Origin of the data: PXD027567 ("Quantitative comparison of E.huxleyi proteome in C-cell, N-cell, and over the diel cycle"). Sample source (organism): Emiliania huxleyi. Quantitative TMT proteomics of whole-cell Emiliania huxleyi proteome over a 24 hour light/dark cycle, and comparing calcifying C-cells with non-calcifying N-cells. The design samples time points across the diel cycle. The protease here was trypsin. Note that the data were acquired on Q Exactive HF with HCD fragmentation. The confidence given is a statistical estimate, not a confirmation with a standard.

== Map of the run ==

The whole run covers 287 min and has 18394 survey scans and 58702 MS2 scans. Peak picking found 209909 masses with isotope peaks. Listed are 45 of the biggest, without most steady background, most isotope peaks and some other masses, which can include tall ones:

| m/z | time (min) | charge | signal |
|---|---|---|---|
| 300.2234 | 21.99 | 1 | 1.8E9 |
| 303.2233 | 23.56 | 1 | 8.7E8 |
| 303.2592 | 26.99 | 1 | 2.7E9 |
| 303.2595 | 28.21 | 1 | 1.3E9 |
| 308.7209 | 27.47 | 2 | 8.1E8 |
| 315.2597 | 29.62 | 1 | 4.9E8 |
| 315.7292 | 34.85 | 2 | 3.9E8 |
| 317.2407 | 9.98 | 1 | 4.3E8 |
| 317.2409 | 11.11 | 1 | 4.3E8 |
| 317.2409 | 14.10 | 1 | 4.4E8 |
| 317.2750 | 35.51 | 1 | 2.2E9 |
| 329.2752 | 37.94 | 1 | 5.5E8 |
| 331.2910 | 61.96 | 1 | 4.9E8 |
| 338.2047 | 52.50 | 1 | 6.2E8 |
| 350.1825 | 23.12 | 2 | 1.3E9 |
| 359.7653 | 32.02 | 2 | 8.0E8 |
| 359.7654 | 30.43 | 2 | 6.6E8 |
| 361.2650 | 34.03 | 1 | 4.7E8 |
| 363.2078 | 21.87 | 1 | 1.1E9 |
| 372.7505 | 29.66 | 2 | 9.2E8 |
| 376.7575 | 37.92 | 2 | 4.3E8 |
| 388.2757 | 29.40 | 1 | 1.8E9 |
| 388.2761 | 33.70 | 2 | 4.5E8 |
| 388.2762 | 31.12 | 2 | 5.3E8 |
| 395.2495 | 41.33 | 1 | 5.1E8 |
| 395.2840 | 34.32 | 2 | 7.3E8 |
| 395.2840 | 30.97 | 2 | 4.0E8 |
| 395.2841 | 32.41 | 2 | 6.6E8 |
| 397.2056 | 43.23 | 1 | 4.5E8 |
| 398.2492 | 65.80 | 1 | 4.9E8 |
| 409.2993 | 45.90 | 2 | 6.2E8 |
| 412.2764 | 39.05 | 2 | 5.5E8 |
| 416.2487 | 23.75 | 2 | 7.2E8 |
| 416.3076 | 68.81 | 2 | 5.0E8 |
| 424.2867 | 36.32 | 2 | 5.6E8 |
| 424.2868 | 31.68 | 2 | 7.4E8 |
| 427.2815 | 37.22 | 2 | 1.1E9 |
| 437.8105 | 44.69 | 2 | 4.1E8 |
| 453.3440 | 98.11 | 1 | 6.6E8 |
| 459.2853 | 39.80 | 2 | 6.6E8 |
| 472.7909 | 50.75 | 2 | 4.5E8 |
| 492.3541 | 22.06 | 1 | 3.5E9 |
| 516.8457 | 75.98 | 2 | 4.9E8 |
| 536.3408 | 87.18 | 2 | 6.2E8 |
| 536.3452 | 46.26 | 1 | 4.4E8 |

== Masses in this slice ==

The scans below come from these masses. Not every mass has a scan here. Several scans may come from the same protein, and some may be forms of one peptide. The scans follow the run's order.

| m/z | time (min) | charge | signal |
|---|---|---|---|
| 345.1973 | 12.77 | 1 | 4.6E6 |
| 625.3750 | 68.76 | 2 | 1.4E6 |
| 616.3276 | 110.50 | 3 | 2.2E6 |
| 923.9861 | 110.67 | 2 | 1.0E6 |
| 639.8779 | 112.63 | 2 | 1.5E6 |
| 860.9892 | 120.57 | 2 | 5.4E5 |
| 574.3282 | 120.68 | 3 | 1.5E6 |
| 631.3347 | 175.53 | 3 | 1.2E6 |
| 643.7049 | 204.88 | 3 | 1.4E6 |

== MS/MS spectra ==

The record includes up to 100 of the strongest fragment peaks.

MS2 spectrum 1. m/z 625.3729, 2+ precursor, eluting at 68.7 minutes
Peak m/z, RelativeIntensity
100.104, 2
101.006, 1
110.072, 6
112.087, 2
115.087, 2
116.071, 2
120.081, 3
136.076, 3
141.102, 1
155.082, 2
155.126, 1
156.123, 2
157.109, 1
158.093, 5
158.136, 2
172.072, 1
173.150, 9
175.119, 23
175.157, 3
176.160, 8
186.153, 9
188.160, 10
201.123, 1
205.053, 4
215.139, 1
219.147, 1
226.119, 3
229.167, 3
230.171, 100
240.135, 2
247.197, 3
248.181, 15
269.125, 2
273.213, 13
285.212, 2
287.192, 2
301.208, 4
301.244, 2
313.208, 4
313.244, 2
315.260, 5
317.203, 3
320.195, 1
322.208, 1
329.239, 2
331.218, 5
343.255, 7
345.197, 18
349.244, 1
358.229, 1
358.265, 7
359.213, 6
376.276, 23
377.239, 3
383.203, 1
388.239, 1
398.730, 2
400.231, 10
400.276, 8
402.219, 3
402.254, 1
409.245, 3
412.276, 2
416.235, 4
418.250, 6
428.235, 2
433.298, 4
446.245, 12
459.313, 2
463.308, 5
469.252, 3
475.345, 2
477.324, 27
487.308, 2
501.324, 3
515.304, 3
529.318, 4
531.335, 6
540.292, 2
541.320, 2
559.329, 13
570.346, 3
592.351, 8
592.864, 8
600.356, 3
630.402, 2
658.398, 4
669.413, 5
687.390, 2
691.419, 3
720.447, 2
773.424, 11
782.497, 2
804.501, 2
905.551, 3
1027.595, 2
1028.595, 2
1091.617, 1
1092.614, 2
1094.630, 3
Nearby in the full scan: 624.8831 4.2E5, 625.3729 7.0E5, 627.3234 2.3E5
Labelled peaks: 376.28 (y1+ +K[TMT6plex]), 477.32 (y2+ +T), 592.35 (y3+ +D), 691.42 (y4+ +V), 804.50 (y5+ +L), 905.55 (y6+ +T), 345.20 (b1+ +[TMT6plex]-D), 446.25 (b2+ +T), 559.33 (b3+ +L), 658.40 (b4+ +V), 773.42 (b5+ +D), 358.27 (y1-H2O+), 459.31 (y2-H2O+), 428.24 (b2-H2O+), 541.32 (b3-H2O+), 317.20 (a1+), 418.25 (a2+), 531.34 (a3+), 630.40 (a4+), 230.17 (whole tag)
Best candidate: [TMT6plex]-DTLVDTK[TMT6plex]
Confidence: 99%
Alternative assignments: none in contention

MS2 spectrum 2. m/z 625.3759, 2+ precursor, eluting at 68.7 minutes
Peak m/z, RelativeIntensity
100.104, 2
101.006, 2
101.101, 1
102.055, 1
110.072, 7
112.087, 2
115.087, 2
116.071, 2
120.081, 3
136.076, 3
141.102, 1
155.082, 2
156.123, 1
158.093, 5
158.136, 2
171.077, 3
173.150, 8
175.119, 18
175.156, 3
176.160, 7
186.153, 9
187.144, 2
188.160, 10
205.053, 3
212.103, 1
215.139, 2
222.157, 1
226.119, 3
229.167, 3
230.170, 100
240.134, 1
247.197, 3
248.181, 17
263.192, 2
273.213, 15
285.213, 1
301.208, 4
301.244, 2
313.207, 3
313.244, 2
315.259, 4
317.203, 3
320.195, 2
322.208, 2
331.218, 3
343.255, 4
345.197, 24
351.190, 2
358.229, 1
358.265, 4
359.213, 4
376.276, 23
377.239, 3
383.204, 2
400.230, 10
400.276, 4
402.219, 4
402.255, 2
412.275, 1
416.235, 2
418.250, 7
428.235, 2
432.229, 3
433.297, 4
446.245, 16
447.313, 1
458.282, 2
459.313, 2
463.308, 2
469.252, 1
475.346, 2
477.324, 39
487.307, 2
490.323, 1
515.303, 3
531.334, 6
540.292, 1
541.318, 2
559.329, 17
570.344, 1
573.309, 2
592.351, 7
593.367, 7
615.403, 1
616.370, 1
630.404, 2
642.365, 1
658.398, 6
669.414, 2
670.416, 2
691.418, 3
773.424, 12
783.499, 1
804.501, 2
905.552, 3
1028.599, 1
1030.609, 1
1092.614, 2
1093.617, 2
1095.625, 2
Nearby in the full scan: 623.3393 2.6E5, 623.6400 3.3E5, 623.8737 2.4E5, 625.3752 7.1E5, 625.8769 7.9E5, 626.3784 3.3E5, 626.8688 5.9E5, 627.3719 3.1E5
Same precursor as scan 1 and at about the same time. Shared peaks include that scan's b4+, b5+, y1+, y2+, y3+, y4+, y5+ and y6+.
Labelled peaks: 376.28 (y1+ +K[TMT6plex]), 477.32 (y2+ +T), 592.35 (y3+ +D), 691.42 (y4+ +V), 804.50 (y5+ +L), 905.55 (y6+ +T), 345.20 (b1+ +[TMT6plex]-D), 446.25 (b2+ +T), 559.33 (b3+ +L), 658.40 (b4+ +V), 773.42 (b5+ +D), 358.27 (y1-H2O+), 459.31 (y2-H2O+), 428.24 (b2-H2O+), 541.32 (b3-H2O+), 317.20 (a1+), 418.25 (a2+), 531.33 (a3+), 630.40 (a4+), 616.37 (precursor-H2O++), 230.17 (whole tag)
Best candidate: [TMT6plex]-DTLVDTK[TMT6plex]
Confidence: 99%
Alternative assignments: none in contention

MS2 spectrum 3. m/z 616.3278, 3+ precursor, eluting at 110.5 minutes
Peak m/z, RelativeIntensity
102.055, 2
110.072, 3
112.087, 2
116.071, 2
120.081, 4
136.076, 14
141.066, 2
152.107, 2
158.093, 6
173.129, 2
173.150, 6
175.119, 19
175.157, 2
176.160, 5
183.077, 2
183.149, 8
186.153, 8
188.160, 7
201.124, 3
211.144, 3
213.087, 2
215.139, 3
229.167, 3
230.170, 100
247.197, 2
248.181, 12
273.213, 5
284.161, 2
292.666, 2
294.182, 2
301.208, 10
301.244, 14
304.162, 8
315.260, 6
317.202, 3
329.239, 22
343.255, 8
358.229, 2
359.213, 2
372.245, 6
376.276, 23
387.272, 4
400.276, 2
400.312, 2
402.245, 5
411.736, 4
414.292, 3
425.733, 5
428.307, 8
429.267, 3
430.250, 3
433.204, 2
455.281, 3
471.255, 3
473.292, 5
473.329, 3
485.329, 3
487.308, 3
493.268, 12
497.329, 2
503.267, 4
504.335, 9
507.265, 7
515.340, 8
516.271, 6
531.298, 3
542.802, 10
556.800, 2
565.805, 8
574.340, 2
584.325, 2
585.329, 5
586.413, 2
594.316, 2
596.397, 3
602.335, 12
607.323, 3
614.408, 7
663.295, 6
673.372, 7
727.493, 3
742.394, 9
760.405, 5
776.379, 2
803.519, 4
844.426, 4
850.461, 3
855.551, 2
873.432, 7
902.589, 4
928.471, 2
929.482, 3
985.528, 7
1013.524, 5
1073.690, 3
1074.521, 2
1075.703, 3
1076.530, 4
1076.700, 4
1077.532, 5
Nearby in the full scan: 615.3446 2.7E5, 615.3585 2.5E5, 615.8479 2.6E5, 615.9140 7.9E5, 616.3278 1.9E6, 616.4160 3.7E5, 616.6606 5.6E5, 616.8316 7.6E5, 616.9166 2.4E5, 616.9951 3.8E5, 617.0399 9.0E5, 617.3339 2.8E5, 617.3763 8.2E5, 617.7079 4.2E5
Labelled peaks: 175.12 (y1+ +R), 304.16 (y2+ +E), 433.20 (y3+ +E), 663.30 (y5+ +TE), 776.38 (y6+ +L), 873.43 (y7+ +P), 301.21 (b1+ +[TMT6plex]-A), 372.25 (b2+ +A), 473.29 (b3+ +T), 602.34 (b4+ +E), 673.37 (b5+ +A), 760.41 (b6+ +S), 158.09 (y1-NH3+), 455.28 (b3-H2O+), 584.33 (b4-H2O+), 742.39 (b6-H2O+), 273.21 (a1+), 574.34 (a4+), 102.06 (Imm-E), 112.09 (Imm-R-NH3), 230.17 (whole tag)
Best candidate: [TMT6plex]-AATEASLTPLTEEER
Confidence: 99%
Alternative assignments: none in contention

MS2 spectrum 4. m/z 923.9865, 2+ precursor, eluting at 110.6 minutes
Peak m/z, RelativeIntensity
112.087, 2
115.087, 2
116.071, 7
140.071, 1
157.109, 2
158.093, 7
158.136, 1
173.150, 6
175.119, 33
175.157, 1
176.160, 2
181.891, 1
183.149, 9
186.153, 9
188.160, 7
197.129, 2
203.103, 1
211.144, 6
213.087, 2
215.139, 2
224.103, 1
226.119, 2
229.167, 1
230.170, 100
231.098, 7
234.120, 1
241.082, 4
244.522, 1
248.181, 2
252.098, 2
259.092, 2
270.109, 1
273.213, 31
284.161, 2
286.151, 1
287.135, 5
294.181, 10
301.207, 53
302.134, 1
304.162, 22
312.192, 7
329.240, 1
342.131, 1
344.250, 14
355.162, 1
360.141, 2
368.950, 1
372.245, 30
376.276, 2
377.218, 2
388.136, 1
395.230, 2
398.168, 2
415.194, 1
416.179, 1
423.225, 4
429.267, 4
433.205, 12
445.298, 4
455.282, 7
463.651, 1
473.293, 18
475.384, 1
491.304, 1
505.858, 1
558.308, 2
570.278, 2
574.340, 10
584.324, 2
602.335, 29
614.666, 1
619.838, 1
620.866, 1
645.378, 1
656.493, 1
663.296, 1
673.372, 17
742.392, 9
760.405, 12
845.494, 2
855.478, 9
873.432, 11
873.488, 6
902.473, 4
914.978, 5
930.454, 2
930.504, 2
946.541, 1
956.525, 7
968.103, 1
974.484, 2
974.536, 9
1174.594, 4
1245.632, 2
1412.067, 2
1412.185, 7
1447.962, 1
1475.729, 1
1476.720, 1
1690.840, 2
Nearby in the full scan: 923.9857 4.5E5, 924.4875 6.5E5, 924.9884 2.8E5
The same neutral mass as scan 3, in a different charge state and at about the same time. The peaks in common include scan 3's b4+, b5+, b6+, y1+, y2+, y3+, y5+ and y7+.
Labelled peaks: 175.12 (y1+ +R), 304.16 (y2+ +E), 433.21 (y3+ +E), 663.30 (y5+ +TE), 873.43 (y7+ +PL), 974.48 (y8+ +T), 1174.59 (y10+ +SL), 1245.63 (y11+ +A), 1475.73 (y13+ +TE), 301.21 (b1+ +[TMT6plex]-A), 372.25 (b2+ +A), 473.29 (b3+ +T), 602.34 (b4+ +E), 673.37 (b5+ +A), 760.41 (b6+ +S), 873.49 (b7+ +L), 974.54 (b8+ +T), 157.11 (y1-H2O+), 158.09 (y1-NH3+), 286.15 (y2-H2O+), 287.14 (y2-NH3+), 415.19 (y3-H2O+), 416.18 (y3-NH3+), 455.28 (b3-H2O+), 584.32 (b4-H2O+), 742.39 (b6-H2O+), 855.48 (b7-H2O+), 956.53 (b8-H2O+), 273.21 (a1+), 344.25 (a2+), 445.30 (a3+), 574.34 (a4+), 645.38 (a5+), 845.49 (a7+), 946.54 (a8+), 914.98 (precursor-H2O++), 183.15 (internal PL-CO), 197.13 (internal LT-H2O), 203.10 (internal TE-CO), 211.14 (internal PL), 213.09 (internal TE-H2O), 215.14 (internal LT), 231.10 (internal TE), 241.08 (internal EE-H2O), 259.09 (internal EE), 294.18 (internal LTP-H2O), 302.13 (internal ATE), 312.19 (internal LTP), 342.13 (internal TEE-H2O), 360.14 (internal TEE), 388.14 (internal EEE), 570.28 (internal PLTEE), 112.09 (Imm-R-NH3), 230.17 (whole tag), 1476.72 (y13+ isotope)
Best candidate: [TMT6plex]-AATEASLTPLTEEER
Confidence: 99%
Alternative assignments: none in contention

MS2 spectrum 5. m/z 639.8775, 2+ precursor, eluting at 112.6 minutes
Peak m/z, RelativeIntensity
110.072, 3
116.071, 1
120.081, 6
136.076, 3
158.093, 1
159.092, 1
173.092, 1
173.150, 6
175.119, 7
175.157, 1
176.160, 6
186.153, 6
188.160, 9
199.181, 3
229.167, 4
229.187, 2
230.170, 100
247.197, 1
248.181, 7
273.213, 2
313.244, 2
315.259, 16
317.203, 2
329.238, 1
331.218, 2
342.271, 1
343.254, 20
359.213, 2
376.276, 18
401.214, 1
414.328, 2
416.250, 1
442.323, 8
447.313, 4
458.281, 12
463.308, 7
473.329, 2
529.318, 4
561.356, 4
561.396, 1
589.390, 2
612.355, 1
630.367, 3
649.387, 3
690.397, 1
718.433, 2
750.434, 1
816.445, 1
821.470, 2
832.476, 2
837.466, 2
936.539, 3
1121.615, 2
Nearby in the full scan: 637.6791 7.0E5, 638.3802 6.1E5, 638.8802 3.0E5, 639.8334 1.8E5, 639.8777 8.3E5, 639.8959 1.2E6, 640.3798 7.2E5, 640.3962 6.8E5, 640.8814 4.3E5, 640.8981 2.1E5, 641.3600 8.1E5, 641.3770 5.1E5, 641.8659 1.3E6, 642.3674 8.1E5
Labelled peaks: 376.28 (y1+ +K[TMT6plex]), 463.31 (y2+ +S), 649.39 (y3+ +W), 750.43 (y4+ +T), 821.47 (y5+ +A), 343.25 (b1+ +[TMT6plex]-I), 458.28 (b2+ +D), 529.32 (b3+ +A), 630.37 (b4+ +T), 816.45 (b5+ +W), 612.36 (b4-H2O+), 315.26 (a1+), 159.09 (Imm-W), 230.17 (whole tag)
Best candidate: [TMT6plex]-IDATWSK[TMT6plex]
Confidence: 99%
Alternative assignments: none in contention

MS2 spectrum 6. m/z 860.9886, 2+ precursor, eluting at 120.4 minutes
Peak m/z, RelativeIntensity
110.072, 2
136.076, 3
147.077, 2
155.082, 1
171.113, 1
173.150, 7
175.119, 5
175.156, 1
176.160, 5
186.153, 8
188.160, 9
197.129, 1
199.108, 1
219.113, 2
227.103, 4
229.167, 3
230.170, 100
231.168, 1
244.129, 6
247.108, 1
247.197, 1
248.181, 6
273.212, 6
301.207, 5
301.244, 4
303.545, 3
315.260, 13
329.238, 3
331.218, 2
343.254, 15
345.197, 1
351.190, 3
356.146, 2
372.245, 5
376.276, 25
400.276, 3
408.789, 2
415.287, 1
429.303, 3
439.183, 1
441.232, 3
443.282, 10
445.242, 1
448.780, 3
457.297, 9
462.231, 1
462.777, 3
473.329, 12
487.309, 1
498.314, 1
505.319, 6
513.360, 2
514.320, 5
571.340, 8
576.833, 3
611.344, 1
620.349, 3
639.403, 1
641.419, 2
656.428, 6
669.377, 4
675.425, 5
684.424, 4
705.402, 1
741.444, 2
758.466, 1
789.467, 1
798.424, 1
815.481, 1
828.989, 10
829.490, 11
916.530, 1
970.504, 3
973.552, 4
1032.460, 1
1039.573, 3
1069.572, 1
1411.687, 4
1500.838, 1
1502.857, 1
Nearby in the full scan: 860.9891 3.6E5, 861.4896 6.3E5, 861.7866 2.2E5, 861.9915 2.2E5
Labelled peaks: 376.28 (y1+ +K[TMT6plex]), 505.32 (y2+ +E), 675.43 (y4+ +GL), 343.25 (b1+ +[TMT6plex]-L), 457.30 (b2+ +N), 514.32 (b3+ +G), 571.34 (b4+ +G), 684.42 (b5+ +L), 741.44 (b6+ +G), 487.31 (y2-H2O+), 758.47 (y5-CH4SO+), 815.48 (y6-CH4SO+), 916.53 (y7-CH4SO+), 973.55 (y8-CH4SO+), 1039.57 (b10-CH4SO+), 315.26 (a1+), 429.30 (a2+), 656.43 (a5+), 828.99 (precursor-CH4SO++), 230.17 (whole tag), 829.49 (precursor-CH4SO++ isotope)
Best candidate: [TMT6plex]-LNGGLGTGM[Oxidation]GLEK[TMT6plex]
Confidence: 99%
Alternative assignments: none in contention

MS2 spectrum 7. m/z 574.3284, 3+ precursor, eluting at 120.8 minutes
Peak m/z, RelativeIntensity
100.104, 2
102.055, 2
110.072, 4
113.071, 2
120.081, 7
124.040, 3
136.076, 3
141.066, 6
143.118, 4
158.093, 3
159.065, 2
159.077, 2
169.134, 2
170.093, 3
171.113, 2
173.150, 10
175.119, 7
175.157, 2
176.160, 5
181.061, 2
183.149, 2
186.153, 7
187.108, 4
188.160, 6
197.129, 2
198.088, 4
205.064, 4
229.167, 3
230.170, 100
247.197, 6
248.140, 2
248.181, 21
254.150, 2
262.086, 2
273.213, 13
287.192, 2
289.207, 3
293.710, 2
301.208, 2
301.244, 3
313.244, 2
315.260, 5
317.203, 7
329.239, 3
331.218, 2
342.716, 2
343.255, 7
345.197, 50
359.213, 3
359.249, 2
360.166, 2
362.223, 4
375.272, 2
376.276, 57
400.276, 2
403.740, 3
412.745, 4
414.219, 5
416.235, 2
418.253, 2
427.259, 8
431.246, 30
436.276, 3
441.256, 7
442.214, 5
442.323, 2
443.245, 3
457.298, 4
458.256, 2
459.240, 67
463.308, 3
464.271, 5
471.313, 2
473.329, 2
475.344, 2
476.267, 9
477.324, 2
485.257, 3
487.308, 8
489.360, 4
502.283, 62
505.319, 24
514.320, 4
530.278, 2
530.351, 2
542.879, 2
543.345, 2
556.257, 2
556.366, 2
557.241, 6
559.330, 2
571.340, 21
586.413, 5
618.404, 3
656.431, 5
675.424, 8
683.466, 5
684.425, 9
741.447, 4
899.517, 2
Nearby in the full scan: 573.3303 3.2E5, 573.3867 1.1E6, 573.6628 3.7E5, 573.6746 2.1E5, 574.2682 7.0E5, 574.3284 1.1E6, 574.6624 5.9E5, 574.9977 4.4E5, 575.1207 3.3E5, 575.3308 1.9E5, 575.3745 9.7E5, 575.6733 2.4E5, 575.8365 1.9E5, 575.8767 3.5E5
The same neutral mass as scan 6, at another charge and at about the same time. The peaks in common include that scan's b2+, b3+, b4+, b5+, b6+, y1+, y2+ and y4+.
Labelled peaks: 376.28 (y1+ +K[TMT6plex]), 505.32 (y2+ +E), 618.40 (y3+ +L), 675.42 (y4+ +G), 343.26 (b1+ +[TMT6plex]-L), 457.30 (b2+ +N), 514.32 (b3+ +G), 571.34 (b4+ +G), 684.43 (b5+ +L), 741.45 (b6+ +G), 899.52 (b8+ +TG), 359.25 (y1-NH3+), 487.31 (y2-H2O+), 315.26 (a1+), 543.35 (a4+), 656.43 (a5+), 262.09 (internal GM[Oxidation]G), 102.06 (Imm-E), 230.17 (whole tag)
Best candidate: [TMT6plex]-LNGGLGTGM[Oxidation]GLEK[TMT6plex]
Confidence: 99%
Alternative assignments: none in contention

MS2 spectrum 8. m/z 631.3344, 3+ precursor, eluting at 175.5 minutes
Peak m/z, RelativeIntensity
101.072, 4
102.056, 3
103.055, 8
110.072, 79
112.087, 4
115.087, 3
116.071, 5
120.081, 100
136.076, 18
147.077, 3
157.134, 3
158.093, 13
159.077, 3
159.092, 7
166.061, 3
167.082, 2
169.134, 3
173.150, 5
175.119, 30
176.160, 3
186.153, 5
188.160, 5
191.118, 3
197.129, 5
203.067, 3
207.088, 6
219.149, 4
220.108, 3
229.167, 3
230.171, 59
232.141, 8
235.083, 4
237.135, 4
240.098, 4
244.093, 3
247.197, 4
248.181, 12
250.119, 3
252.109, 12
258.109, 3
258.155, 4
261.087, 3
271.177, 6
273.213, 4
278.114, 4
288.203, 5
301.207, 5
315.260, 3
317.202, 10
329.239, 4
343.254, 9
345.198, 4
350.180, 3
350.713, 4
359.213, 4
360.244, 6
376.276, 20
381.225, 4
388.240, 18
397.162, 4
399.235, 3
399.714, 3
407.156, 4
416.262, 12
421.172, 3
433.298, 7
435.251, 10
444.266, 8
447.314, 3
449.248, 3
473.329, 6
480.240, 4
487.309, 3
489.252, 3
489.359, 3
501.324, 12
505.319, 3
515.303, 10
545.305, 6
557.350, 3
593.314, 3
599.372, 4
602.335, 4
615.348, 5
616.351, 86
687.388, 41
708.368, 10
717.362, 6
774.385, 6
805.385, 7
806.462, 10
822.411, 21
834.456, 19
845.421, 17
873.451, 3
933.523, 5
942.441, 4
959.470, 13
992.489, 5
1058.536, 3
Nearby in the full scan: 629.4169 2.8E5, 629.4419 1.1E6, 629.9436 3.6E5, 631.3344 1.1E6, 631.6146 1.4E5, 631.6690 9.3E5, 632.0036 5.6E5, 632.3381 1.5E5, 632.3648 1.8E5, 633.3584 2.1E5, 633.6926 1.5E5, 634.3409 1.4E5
Labelled peaks: 175.12 (y1+ +R), 288.20 (y2+ +L), 416.26 (y3+ +Q), 545.31 (y4+ +E), 708.37 (y5+ +Y), 822.41 (y6+ +N), 959.47 (y7+ +H), 480.24 (y7++), 1058.54 (y8+ +V), 317.20 (b1+ +[TMT6plex]-S), 388.24 (b2+ +A), 501.32 (b3+ +I), 616.35 (b4+ +D), 687.39 (b5+ +A), 834.46 (b6+ +F), 933.52 (b7+ +V), 158.09 (y1-NH3+), 271.18 (y2-NH3+), 399.24 (y3-NH3+), 805.39 (y6-NH3+), 942.44 (y7-NH3+), 360.24 (a2+), 473.33 (a3+), 806.46 (a6+), 237.14 (internal VH), 240.10 (internal EQ-H2O), 250.12 (internal NY-CO), 252.11 (internal HN), 258.11 (internal EQ), 278.11 (internal NY), 407.16 (internal NYE), 421.17 (internal YEQ), 101.07 (Imm-Q), 102.06 (Imm-E), 110.07 (Imm-H), 112.09 (Imm-R-NH3), 120.08 (Imm-F), 136.08 (Imm-Y), 230.17 (whole tag)
Best candidate: [TMT6plex]-SAIDAFVHNYEQLR
Confidence: 99%
Alternative assignments: none in contention

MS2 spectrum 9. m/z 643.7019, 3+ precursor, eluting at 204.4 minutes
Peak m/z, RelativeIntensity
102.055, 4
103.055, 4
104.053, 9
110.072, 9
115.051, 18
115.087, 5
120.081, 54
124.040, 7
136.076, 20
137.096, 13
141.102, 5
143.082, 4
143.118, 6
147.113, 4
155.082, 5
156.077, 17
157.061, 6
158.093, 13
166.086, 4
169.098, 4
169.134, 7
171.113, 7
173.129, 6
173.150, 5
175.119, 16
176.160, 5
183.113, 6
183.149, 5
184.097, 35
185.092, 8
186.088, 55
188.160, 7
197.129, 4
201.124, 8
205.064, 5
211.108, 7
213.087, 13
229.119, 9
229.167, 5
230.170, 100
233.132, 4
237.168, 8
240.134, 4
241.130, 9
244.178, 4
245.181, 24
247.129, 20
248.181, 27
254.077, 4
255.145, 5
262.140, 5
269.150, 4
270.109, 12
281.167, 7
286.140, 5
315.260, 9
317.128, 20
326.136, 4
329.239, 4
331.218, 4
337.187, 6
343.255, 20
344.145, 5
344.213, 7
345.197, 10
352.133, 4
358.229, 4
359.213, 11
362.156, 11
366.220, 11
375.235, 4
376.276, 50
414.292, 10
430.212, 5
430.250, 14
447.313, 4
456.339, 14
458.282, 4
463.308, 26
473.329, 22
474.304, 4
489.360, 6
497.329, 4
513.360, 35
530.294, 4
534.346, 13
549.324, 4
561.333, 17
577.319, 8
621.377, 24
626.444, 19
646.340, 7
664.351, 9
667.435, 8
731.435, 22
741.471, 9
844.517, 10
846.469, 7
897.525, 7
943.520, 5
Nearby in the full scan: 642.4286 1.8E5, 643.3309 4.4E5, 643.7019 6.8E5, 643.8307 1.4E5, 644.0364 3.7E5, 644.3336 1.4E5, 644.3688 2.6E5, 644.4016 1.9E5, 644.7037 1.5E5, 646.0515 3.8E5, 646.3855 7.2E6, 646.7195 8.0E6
Labelled peaks: 175.12 (y1+ +R), 375.24 (y3+ +SL), 474.30 (y4+ +V), 561.33 (y5+ +S), 731.44 (y7+ +GL), 366.22 (y7++), 846.47 (y8+ +D), 943.52 (y9+ +P), 343.26 (b1+ +[TMT6plex]-L), 456.34 (b2+ +L), 513.36 (b3+ +G), 626.44 (b4+ +L), 741.47 (b5+ +D), 158.09 (y1-NH3+), 897.53 (b7-H2O+), 315.26 (a1+), 230.17 (whole tag)
Best candidate: [TMT6plex]-LLGLDSSAPDGLSVSLR
Confidence: 99%
Alternative assignments: none in contention

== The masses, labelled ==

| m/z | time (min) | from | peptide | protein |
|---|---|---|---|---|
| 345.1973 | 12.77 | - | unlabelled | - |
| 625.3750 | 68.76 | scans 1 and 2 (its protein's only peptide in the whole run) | [TMT6plex]-DTLVDTK[TMT6plex] | Charged multivesicular body protein 5 (A0A7S3RPM1) (rests on one peptide) |
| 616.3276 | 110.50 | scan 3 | [TMT6plex]-AATEASLTPLTEEER | UTP--glucose-1-phosphate uridylyltransferase (R1F553) |
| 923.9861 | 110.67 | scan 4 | [TMT6plex]-AATEASLTPLTEEER | UTP--glucose-1-phosphate uridylyltransferase (R1F553) |
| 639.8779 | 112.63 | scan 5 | [TMT6plex]-IDATWSK[TMT6plex] | UTP--glucose-1-phosphate uridylyltransferase (R1F553) |
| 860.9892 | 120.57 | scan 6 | [TMT6plex]-LNGGLGTGM[Oxidation]GLEK[TMT6plex] | UTP--glucose-1-phosphate uridylyltransferase (R1F553) |
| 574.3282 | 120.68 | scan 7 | [TMT6plex]-LNGGLGTGM[Oxidation]GLEK[TMT6plex] | UTP--glucose-1-phosphate uridylyltransferase (R1F553) |
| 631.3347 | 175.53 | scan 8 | [TMT6plex]-SAIDAFVHNYEQLR | UTP--glucose-1-phosphate uridylyltransferase (R1F553) |
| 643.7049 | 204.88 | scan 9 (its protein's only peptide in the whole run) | [TMT6plex]-LLGLDSSAPDGLSVSLR | Peptidase M14 domain-containing protein (A0A6U8LLG8) (rests on one peptide) |

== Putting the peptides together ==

- Scans 3, 4, 5, 6, 7 and 8: 4 peptides of UTP--glucose-1-phosphate uridylyltransferase (EMIHUDRAFT_426881, R1F553). These scans cover residues 22-28, 67-81, 191-204 and 245-257 of its 665 residues.